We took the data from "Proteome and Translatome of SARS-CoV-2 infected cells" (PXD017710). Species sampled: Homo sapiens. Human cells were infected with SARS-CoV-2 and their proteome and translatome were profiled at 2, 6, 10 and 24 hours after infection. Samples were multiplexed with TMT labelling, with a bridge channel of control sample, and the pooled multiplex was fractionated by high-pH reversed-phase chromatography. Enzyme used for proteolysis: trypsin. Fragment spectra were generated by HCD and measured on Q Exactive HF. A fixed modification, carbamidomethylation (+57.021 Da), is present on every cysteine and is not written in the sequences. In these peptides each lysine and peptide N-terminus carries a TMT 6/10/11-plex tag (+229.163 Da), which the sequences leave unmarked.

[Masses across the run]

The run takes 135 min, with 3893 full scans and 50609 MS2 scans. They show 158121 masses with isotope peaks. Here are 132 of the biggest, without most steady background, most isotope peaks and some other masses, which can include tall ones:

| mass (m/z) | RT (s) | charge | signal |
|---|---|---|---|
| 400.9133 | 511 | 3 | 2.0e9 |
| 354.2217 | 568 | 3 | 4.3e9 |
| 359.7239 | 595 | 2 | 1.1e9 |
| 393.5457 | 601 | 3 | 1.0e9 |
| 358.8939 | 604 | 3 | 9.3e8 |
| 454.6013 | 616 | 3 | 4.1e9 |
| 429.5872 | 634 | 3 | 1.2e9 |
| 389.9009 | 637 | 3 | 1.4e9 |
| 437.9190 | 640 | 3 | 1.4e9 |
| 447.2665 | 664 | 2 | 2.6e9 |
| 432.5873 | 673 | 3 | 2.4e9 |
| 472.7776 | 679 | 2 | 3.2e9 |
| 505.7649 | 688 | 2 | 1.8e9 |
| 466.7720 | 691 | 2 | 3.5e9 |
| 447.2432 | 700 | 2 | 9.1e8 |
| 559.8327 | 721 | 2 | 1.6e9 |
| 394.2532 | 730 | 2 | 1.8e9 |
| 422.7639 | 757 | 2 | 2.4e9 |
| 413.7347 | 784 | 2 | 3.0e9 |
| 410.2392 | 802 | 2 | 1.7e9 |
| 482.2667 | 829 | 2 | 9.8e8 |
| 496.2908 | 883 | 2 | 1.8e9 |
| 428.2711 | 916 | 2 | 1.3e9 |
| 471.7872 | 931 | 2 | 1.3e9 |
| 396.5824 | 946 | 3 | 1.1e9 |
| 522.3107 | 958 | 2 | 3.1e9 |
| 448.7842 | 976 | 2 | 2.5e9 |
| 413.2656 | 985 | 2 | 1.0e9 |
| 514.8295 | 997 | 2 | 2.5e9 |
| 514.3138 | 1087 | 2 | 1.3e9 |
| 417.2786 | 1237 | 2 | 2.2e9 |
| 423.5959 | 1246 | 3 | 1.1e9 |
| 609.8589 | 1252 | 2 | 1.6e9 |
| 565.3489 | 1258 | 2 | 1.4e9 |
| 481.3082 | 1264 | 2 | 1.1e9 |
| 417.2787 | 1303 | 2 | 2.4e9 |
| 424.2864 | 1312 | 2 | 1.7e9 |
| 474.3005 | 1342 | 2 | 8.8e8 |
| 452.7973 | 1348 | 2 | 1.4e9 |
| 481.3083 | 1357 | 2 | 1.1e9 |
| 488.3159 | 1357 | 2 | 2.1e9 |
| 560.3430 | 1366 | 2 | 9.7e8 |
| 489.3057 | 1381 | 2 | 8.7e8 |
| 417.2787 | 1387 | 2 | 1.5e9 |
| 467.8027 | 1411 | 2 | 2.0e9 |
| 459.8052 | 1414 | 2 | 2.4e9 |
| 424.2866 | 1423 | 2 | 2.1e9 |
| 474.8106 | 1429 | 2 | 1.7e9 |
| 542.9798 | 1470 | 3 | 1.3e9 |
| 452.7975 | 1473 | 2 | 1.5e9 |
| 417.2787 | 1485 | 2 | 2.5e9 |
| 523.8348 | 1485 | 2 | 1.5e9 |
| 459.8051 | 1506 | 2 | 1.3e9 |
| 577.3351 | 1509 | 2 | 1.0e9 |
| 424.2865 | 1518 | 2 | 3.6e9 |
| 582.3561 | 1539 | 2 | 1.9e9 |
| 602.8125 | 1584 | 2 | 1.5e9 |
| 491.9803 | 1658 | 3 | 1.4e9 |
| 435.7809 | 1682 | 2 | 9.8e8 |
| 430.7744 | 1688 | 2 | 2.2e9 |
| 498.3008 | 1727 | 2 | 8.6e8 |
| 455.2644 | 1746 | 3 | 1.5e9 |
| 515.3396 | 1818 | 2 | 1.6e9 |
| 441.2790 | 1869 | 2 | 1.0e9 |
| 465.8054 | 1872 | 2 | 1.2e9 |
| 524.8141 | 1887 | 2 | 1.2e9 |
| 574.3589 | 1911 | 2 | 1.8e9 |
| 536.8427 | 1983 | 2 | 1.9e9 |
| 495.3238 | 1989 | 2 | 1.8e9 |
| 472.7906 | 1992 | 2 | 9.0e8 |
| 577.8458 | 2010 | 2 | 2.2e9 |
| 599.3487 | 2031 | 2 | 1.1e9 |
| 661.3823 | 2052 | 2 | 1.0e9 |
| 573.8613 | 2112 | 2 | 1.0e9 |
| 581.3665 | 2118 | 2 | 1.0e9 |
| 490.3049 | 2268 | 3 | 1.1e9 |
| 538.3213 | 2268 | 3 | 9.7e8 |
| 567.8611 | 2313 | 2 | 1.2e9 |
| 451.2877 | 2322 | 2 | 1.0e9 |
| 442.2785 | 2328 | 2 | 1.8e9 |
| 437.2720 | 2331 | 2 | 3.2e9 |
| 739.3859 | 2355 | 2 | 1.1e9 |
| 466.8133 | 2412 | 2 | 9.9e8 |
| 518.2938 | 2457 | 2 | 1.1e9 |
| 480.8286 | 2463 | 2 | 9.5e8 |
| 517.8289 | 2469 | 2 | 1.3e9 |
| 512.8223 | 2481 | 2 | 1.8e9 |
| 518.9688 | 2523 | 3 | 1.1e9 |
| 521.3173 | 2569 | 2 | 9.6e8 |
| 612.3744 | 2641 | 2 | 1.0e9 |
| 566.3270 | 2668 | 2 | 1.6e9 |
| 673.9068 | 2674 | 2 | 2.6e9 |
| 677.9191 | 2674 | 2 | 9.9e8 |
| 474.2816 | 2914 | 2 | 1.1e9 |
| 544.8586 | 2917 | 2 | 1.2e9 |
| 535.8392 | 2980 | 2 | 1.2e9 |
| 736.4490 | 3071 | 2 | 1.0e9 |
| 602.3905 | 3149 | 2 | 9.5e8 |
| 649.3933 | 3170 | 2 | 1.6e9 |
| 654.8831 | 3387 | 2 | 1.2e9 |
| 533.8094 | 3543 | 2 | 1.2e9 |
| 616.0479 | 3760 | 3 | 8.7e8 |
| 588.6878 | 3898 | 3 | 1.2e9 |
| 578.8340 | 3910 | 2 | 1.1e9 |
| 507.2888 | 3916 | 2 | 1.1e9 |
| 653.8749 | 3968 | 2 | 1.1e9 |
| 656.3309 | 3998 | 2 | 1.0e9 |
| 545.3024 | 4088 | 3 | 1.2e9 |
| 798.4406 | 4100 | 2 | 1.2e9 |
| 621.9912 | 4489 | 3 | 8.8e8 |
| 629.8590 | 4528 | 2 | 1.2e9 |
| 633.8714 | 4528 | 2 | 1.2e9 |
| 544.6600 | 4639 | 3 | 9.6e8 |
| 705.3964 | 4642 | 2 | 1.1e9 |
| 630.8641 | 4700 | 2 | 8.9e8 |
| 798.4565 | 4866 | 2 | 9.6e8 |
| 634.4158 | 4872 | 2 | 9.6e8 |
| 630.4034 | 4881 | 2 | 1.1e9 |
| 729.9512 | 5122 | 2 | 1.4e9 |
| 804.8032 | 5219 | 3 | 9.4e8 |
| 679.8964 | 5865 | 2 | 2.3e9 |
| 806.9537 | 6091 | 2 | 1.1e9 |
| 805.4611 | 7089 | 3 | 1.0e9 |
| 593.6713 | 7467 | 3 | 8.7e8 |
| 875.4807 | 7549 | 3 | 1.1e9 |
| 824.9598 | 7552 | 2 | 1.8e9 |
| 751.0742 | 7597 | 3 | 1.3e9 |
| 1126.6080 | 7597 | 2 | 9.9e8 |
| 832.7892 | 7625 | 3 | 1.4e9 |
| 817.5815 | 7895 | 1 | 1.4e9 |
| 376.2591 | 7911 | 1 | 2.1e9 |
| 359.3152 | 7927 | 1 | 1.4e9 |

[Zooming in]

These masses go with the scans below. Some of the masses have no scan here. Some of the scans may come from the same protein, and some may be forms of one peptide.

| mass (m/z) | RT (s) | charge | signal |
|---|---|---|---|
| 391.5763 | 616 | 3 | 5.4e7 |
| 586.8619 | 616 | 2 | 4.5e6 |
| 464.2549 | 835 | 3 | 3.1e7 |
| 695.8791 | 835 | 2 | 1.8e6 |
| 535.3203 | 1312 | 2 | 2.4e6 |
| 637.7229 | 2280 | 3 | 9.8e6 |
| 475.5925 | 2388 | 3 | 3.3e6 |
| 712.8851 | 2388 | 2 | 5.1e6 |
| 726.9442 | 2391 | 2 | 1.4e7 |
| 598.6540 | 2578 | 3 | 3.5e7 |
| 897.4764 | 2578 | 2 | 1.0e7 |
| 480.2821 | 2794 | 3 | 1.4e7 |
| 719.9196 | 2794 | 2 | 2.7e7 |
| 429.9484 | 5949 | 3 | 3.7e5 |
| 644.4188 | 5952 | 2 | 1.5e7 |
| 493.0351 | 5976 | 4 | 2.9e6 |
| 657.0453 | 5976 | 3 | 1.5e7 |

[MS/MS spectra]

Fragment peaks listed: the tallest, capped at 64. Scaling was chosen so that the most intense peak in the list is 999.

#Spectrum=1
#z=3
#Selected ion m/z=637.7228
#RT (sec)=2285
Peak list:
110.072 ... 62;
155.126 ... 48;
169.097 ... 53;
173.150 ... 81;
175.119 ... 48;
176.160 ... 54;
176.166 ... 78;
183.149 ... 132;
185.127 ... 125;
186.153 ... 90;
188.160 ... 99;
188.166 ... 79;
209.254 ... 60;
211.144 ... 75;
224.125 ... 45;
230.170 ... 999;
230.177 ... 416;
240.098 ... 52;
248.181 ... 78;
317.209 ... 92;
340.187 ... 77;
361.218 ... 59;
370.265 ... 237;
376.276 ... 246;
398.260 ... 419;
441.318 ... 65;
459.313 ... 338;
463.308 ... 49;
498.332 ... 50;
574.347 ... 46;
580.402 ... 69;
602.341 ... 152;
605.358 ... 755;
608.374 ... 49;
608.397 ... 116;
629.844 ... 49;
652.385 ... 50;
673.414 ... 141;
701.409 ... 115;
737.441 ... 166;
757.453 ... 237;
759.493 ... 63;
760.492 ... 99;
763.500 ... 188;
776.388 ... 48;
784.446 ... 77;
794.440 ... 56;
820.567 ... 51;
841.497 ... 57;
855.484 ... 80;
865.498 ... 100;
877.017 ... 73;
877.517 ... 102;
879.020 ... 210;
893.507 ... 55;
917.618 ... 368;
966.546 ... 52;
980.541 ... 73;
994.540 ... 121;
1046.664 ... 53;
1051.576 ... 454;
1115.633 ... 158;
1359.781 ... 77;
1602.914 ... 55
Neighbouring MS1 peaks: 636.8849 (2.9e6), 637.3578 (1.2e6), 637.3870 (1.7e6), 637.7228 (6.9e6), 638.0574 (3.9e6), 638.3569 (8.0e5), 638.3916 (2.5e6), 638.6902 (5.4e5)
Labelled peaks: 376.276: y1 +K; 820.567: y3 +SK; 917.618: y4 +P; 459.313: y4(2+); 1046.664: y5 +E; 652.385: y7(2+) +EQ; 757.453: y9(2+) +PI; 398.260: b2 +PA; 608.397: b4 +PI; 737.441: b5 +E; 865.498: b6 +Q; 994.540: b7 +E; 370.265: a2; 580.402: a4; 966.546: a7; 340.187: internal PIE; 230.170: cleaved tag
Proposed sequence: PAPIEQEPSKK
Probability correct: 99%

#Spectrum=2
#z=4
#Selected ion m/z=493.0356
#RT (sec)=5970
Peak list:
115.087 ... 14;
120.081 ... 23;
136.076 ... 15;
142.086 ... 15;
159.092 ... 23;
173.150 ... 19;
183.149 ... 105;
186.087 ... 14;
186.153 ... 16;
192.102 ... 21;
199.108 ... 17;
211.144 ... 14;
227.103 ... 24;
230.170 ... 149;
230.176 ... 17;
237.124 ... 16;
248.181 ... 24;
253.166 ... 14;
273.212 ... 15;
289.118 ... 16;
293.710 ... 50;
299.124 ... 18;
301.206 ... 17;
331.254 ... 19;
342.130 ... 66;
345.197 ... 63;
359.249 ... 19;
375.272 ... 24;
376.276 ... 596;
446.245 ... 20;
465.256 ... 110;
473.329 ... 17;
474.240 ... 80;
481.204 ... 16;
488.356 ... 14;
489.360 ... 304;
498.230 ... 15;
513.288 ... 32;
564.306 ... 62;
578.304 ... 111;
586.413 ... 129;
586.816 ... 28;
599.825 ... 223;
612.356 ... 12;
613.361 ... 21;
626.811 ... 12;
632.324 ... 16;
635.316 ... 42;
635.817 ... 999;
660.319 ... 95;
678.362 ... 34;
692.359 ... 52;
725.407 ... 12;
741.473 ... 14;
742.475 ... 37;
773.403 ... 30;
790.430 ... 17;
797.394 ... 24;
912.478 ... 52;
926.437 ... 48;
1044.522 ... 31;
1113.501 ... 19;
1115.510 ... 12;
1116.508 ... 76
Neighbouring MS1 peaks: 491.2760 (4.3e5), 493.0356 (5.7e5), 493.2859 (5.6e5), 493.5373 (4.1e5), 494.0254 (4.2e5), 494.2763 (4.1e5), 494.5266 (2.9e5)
Labelled peaks: 376.276: y1 +K; 489.360: y2 +I; 586.413: y3 +P; 293.710: y3(2+); 345.197: b1 +D; 474.240: b2 +E; 660.319: b3 +W; 773.403: b4 +L; 465.256: b5(2+) +R; 578.304: b7(2+) +PE; 635.817: b8(2+) +D; 692.359: b9(2+) +L; 359.249: y1-NH3; 912.478: b5-NH3; 626.811: b8-H2O(2+); 446.245: a2; 632.324: a3; 183.149: internal LP-CO; 199.108: internal PE-CO; 211.144: internal LP; 227.103: internal PE; 342.130: internal PED; 498.230: internal RPED; 159.092: immonium W; 230.170: cleaved tag
Proposed sequence: DEWLRPEDLPIK
Probability correct: 99%

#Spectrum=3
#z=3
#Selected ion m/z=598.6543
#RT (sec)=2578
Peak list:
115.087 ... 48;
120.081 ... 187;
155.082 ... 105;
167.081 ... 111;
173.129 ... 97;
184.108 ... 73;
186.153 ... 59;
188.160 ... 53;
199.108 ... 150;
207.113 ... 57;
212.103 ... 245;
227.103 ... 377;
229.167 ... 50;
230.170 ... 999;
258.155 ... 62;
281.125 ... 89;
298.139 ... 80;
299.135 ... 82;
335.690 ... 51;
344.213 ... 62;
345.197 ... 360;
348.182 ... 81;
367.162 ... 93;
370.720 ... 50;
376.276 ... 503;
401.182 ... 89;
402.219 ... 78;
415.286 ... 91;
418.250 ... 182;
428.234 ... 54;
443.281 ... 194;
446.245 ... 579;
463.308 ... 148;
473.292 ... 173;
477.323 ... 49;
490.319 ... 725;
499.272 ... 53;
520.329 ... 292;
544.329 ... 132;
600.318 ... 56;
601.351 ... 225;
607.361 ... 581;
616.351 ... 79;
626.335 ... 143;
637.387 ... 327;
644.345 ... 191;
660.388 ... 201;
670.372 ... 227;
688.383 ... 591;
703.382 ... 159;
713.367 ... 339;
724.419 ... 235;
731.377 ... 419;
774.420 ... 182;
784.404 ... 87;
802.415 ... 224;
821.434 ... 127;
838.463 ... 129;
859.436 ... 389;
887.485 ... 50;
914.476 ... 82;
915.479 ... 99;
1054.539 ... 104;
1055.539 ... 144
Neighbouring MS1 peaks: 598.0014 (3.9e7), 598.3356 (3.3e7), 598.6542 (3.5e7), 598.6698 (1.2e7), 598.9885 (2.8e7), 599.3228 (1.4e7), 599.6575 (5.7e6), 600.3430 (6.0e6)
Labelled peaks: 376.276: y1 +K; 490.319: y2 +N; 637.387: y3 +F; 724.419: y4 +S; 838.463: y5 +N; 626.335: y10(2+); 345.197: b1 +D; 446.245: b2 +T; 644.345: b4 +PT; 731.377: b5 +S; 802.415: b6 +A; 859.436: b7 +G; 473.292: y2-NH3; 821.434: y5-NH3; 428.234: b2-H2O; 713.367: b5-H2O; 784.404: b6-H2O; 418.250: a2; 616.351: a4; 703.382: a5; 774.420: a6; 155.082: internal GP; 184.108: internal PN-CO; 199.108: internal TP; 212.103: internal PN; 281.125: internal PNS-H2O; 299.135: internal PNS; 120.081: immonium F; 230.170: cleaved tag
Proposed sequence: DTPTSAGPNSFNK
Probability correct: 99%
Probably co-isolated: GGVTGSPEASISGSK, charge 3, m/z 598.00; its peaks: 344.213: b2; 443.281: b3; 463.308: y2; 520.329: y3; 544.329: b4; 601.351: b5; 607.361: y4; 688.383: b6; 914.476: b8

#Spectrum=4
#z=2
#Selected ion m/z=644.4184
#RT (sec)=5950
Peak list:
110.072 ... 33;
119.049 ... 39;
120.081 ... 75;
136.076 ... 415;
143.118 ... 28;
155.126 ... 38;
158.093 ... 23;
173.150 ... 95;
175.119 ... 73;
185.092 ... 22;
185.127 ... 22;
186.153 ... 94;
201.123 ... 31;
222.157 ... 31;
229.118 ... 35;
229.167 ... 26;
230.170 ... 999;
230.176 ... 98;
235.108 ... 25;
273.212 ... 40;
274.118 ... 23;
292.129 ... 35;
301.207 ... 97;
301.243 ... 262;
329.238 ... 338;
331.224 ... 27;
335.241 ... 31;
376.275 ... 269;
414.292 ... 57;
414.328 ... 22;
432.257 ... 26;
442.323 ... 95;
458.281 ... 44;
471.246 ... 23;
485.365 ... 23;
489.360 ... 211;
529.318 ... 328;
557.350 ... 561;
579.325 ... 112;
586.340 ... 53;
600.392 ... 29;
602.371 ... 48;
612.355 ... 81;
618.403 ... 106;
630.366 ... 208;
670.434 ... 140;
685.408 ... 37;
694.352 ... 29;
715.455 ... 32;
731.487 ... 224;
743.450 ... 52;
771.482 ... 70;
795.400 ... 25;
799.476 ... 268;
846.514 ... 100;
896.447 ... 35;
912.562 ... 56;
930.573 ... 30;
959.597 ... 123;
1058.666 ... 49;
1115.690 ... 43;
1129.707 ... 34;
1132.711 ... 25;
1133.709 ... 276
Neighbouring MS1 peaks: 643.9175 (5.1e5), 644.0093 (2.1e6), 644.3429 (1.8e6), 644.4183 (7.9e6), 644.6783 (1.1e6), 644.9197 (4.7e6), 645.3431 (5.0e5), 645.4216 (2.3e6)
Labelled peaks: 376.275: y1 +K; 489.360: y2 +L; 618.403: y3 +E; 731.487: y4 +L; 846.514: y5 +D; 959.597: y6 +L; 329.238: b1 +V; 442.323: b2 +L; 557.350: b3 +D; 670.434: b4 +L; 799.476: b5 +E; 912.562: b6 +L; 600.392: y3-H2O; 301.243: a1; 414.328: a2; 771.482: a5; 201.123: internal LD-CO; 229.118: internal LD; 471.246: internal LDLE; 230.170: cleaved tag
Proposed sequence: VLDLELK
Probability correct: 99%
Probably co-isolated: AIDTIYQTTDFSGIR, charge 3, m/z 644.01; its peaks: 175.119: y1; 414.292: b2; 432.257: y4; 529.318: b3; 579.325: y5; 630.366: b4; 694.352: y6; 743.450: b5; 795.400: y7; 896.447: y8

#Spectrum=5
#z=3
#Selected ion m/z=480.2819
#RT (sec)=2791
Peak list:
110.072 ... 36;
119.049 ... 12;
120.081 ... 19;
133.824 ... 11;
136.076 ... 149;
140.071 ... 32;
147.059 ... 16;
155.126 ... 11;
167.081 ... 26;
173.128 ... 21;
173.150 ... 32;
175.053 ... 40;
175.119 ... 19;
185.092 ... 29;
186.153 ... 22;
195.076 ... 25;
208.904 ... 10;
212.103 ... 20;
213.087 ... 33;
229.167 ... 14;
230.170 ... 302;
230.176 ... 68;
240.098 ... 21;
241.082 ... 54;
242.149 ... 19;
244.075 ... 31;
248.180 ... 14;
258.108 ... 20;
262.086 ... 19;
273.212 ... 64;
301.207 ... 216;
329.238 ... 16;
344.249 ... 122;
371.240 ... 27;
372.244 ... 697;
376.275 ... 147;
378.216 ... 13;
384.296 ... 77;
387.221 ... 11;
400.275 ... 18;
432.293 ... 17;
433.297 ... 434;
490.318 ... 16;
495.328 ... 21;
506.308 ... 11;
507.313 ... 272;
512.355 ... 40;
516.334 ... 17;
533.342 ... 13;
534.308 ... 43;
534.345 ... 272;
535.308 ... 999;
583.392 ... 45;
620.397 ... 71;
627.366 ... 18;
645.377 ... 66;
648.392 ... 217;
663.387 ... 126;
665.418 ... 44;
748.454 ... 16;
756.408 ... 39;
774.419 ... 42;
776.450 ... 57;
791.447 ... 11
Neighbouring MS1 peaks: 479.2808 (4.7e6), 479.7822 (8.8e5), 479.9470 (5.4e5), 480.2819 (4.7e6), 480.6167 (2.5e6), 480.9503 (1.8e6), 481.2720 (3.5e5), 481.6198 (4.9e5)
Labelled peaks: 376.275: y1 +K; 433.297: y2 +G; 534.345: y3 +T; 663.387: y4 +E; 791.447: y5 +Q; 301.207: b1 +A; 372.244: b2 +A; 535.308: b3 +Y; 648.392: b4 +L; 776.450: b5 +Q; 516.334: y3-H2O; 645.377: y4-H2O; 774.419: y5-NH3; 387.221: y5-H2O(2+); 273.212: a1; 344.249: a2; 507.313: a3; 620.397: a4; 748.454: a5; 240.098: internal QE-H2O; 242.149: internal LQ; 258.108: internal QE; 136.076: immonium Y; 230.170: cleaved tag
Proposed sequence: AAYLQETGK
Probability correct: 99%

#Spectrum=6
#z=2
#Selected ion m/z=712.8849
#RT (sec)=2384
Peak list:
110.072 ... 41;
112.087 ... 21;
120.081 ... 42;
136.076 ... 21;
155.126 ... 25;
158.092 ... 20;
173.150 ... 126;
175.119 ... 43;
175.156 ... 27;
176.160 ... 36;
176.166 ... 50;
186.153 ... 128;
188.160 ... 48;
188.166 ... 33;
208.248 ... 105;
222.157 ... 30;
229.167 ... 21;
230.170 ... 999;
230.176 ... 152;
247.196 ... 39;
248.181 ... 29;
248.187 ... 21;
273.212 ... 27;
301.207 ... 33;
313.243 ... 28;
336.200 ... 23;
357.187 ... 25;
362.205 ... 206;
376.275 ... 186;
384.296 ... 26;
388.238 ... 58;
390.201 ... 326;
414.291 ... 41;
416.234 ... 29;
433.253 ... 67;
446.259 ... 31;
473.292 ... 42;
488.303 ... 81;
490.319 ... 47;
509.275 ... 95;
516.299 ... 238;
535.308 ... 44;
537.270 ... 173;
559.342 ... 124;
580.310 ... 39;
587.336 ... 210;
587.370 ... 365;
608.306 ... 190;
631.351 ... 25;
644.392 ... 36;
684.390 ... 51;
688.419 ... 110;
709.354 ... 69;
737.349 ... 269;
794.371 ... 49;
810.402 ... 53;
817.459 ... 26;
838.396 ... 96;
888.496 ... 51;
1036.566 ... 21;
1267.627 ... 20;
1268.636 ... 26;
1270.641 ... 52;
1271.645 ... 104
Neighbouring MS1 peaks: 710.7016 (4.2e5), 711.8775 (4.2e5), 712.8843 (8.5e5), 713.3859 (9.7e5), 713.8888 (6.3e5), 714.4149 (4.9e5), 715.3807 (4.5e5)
Labelled peaks: 376.275: y1 +K; 490.319: y2 +N; 587.370: y3 +P; 688.419: y4 +T; 817.459: y5 +E; 888.496: y6 +A; 390.201: b1 +C; 537.270: b2 +F; 608.306: b3 +A; 737.349: b4 +E; 838.396: b5 +T; 473.292: y2-NH3; 336.200: y4-NH3(2+); 362.205: a1; 509.275: a2; 580.310: a3; 709.354: a4; 810.402: a5; 120.081: immonium F; 230.170: cleaved tag
Proposed sequence: CFAETPNK
Probability correct: 99%

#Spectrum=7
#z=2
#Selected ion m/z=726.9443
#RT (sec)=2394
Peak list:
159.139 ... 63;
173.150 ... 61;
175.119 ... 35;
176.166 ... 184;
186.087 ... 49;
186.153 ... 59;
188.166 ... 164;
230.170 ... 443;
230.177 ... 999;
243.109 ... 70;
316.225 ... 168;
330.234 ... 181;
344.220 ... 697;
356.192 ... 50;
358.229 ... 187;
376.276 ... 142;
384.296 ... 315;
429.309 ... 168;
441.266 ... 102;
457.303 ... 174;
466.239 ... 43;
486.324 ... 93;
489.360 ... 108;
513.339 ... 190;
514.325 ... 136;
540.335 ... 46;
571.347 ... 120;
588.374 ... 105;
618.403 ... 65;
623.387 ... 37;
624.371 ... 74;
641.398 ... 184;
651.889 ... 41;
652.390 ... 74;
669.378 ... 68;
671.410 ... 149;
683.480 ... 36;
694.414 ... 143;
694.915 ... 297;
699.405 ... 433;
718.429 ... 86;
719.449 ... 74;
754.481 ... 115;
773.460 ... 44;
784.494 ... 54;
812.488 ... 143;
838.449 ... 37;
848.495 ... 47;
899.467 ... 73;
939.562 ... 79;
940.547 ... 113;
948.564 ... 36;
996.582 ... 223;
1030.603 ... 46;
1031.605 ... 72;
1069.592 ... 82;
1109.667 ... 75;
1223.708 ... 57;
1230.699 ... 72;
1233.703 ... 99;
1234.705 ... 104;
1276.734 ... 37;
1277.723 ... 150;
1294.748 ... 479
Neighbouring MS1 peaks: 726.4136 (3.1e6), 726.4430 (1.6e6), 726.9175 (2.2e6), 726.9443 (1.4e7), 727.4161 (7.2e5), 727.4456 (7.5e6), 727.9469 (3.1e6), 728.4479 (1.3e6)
Labelled peaks: 376.276: y1 +K; 513.339: y2 +H; 641.398: y3 +Q; 754.481: y4 +L; 1109.667: y7 +RAQ; 344.220: b1 +N; 571.347: b3 +RA; 699.405: b4 +Q; 812.488: b5 +L; 940.547: b6 +Q; 624.371: y3-NH3; 671.410: a4; 784.494: a5; 718.429: prec-NH3(2+); 230.170: cleaved tag
Proposed sequence: NRAQLQHK
Probability correct: 30%

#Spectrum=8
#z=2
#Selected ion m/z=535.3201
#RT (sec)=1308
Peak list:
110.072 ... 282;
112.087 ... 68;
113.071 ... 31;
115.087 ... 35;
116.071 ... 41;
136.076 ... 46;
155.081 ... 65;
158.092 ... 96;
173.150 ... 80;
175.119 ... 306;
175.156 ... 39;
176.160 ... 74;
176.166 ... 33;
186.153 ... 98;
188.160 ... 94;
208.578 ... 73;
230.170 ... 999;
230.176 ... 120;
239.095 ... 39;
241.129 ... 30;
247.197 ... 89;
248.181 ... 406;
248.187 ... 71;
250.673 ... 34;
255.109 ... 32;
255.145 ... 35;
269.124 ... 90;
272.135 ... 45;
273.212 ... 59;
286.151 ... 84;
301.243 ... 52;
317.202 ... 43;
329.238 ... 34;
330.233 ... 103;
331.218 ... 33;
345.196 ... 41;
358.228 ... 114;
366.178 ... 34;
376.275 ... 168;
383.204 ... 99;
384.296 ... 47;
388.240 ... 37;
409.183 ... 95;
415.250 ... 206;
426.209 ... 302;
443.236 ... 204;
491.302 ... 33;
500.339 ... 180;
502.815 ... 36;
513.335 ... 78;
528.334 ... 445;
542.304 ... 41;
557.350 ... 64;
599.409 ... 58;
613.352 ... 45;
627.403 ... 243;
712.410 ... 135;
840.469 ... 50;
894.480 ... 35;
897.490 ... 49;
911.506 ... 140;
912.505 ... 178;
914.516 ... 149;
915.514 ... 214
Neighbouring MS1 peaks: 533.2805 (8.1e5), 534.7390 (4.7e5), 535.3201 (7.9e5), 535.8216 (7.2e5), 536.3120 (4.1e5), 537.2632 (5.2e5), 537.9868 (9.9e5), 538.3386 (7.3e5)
Labelled peaks: 175.119: y1 +R; 443.236: y4 +PGN; 542.304: y5 +V; 712.410: y7 +GI; 358.228: b1 +Q; 415.250: b2 +G; 528.334: b3 +I; 627.403: b4 +V; 158.092: y1-NH3; 272.135: y2-NH3; 426.209: y4-NH3; 330.233: a1; 500.339: a3; 599.409: a4; 269.124: internal PGN; 112.087: immonium R-NH3; 230.170: cleaved tag
Proposed sequence: QGIVPGNR
Probability correct: 98%

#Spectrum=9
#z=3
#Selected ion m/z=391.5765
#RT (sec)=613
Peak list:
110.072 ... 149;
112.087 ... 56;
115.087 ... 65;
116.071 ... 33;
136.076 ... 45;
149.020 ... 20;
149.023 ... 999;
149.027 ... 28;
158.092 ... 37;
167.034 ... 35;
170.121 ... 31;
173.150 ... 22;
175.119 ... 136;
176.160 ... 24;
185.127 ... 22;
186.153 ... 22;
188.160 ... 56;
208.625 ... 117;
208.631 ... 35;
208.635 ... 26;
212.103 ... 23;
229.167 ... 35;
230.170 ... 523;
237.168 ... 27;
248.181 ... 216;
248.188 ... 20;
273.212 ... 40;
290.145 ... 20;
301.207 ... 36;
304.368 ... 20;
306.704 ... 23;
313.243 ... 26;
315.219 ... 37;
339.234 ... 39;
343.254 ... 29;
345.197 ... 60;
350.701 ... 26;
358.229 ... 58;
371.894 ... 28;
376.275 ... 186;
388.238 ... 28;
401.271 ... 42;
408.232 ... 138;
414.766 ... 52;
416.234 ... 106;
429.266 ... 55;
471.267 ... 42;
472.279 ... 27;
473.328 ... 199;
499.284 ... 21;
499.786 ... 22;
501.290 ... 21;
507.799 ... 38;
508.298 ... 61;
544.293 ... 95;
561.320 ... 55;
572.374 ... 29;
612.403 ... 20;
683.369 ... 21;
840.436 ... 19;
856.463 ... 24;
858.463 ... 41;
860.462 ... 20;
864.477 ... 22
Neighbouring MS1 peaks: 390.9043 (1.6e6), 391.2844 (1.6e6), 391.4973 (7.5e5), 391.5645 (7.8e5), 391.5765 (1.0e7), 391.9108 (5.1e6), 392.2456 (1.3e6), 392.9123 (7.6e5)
Labelled peaks: 376.275: y1 +K; 473.328: y2 +P; 237.168: y2(2+); 315.219: y3(2+) +R; 301.207: b1 +A; 358.229: b2 +G; 429.266: b3 +A; 544.293: b4 +D; 350.701: b5(2+) +R; 612.403: y3-NH3; 306.704: y3-NH3(2+); 683.369: b5-NH3; 273.212: a1; 401.271: a3; 112.087: immonium R-NH3; 230.170: cleaved tag
Proposed sequence: AGADRPK
Probability correct: 99%

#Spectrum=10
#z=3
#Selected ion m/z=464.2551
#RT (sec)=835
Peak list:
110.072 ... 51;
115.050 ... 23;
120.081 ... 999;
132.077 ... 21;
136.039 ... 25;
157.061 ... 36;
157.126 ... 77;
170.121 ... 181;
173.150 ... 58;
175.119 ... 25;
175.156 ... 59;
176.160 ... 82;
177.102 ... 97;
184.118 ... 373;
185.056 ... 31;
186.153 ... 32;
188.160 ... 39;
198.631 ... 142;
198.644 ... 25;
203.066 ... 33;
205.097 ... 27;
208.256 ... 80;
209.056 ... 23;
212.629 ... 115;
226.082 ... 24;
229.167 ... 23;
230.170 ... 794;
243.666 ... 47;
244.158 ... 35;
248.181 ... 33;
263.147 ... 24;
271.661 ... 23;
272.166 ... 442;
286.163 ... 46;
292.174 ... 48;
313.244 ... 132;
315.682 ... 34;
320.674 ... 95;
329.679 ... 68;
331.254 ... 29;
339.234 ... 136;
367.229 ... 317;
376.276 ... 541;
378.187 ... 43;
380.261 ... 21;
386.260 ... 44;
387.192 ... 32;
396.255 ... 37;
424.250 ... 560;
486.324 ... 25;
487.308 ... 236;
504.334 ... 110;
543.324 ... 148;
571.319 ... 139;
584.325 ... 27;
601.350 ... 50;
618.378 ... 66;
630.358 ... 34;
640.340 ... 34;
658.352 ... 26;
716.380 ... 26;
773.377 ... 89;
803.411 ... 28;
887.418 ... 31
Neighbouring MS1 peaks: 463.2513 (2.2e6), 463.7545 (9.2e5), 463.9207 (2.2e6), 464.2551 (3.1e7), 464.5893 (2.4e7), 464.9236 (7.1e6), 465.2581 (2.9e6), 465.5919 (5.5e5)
Labelled peaks: 376.276: y1 +K; 504.334: y2 +Q; 618.378: y3 +N; 367.229: b1 +H; 184.118: b1(2+); 424.250: b2 +G; 212.629: b2(2+); 571.319: b3 +F; 286.163: b3(2+); 658.352: b4 +S; 329.679: b4(2+); 773.377: b5 +D; 387.192: b5(2+); 887.418: b6 +N; 486.324: y2-H2O; 487.308: y2-NH3; 244.158: y2-NH3(2+); 601.350: y3-NH3; 716.380: y4-NH3; 803.411: y5-NH3; 640.340: b4-H2O; 320.674: b4-H2O(2+); 378.187: b5-H2O(2+); 339.234: a1; 396.255: a2; 543.324: a3; 630.358: a4; 177.102: internal GF-CO; 185.056: internal SD-H2O; 203.066: internal SD; 205.097: internal GF; 110.072: immonium H; 120.081: immonium F; 230.170: cleaved tag
Proposed sequence: HGFSDNQK
Probability correct: 99%

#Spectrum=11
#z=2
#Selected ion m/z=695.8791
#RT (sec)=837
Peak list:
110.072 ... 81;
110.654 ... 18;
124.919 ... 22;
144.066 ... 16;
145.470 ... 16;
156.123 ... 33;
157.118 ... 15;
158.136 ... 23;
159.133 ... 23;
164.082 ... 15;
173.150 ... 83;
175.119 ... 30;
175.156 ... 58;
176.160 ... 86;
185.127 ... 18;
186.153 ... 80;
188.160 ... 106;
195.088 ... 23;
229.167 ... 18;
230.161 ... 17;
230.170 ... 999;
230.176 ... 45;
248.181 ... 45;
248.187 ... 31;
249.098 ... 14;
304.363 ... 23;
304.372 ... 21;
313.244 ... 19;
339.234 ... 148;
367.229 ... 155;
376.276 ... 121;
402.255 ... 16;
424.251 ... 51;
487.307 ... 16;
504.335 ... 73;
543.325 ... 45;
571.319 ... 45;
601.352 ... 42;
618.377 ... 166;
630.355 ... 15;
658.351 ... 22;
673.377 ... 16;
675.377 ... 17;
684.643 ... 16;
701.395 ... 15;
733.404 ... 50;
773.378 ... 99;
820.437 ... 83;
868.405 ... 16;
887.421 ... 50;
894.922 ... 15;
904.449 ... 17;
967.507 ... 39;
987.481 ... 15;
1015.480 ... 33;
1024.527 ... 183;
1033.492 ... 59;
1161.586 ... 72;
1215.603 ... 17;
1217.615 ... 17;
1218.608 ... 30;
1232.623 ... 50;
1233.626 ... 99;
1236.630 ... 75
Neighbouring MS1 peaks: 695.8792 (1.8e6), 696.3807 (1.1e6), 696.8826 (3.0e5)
The same neutral mass as scan 10, at another charge and at about the same time. Recurring here: scan 10's b2, b3, b4, b5, b6, y1, y2 and y3.
Labelled peaks: 376.276: y1 +K; 504.335: y2 +Q; 618.377: y3 +N; 733.404: y4 +D; 820.437: y5 +S; 967.507: y6 +F; 1024.527: y7 +G; 367.229: b1 +H; 424.251: b2 +G; 571.319: b3 +F; 658.351: b4 +S; 773.378: b5 +D; 887.421: b6 +N; 1015.480: b7 +Q; 487.307: y2-NH3; 601.352: y3-NH3; 339.234: a1; 543.325: a3; 630.355: a4; 987.481: a7; 110.072: immonium H; 230.170: cleaved tag
Proposed sequence: HGFSDNQK
Probability correct: 99%

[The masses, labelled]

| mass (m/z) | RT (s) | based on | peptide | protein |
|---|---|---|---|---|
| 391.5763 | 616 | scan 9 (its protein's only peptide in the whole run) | AGADRPK | ING1 (rests on one peptide) |
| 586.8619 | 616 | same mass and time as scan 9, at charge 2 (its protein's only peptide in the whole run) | AGADRPK | ING1 (rests on one peptide) |
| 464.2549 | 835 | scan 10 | HGFSDNQK | PCNP |
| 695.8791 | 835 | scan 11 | HGFSDNQK | PCNP |
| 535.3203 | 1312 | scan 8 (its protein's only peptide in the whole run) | QGIVPGNR | NEDD9 (or a close relative) (rests on one peptide) |
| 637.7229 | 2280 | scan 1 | PAPIEQEPSKK | SARS1 |
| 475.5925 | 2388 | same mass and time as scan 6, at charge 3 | CFAETPNK | EFTUD2 |
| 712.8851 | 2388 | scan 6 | CFAETPNK | EFTUD2 |
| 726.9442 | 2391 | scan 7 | NRAQLQHK (only a guess) | - |
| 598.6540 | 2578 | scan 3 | DTPTSAGPNSFNK | PCNP |
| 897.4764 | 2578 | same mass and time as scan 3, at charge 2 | DTPTSAGPNSFNK | PCNP |
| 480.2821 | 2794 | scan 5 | AAYLQETGK | ANXA1 |
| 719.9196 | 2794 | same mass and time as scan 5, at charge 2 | AAYLQETGK | ANXA1 |
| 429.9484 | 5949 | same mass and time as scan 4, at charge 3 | VLDLELK | ANXA1 |
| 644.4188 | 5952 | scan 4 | VLDLELK | ANXA1 |
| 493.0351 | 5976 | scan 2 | DEWLRPEDLPIK | SARS1 |
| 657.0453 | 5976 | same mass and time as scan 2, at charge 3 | DEWLRPEDLPIK | SARS1 |

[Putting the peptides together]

- Scans 1 and 2: 2 peptides of Serine--tRNA ligase, cytoplasmic (SARS1, P49591). These scans cover residues 282-293 and 473-483 of its 514 residues.
- Scans 3, 10 and 11: 2 peptides of PEST proteolytic signal-containing nuclear protein (PCNP, Q8WW12). These scans cover residues 138-150 and 153-160 of its 178 residues.
- Scans 4 and 5: 2 peptides of Annexin A1 (ANXA1, P04083). These scans cover residues 82-90 and 251-257 of its 346 residues.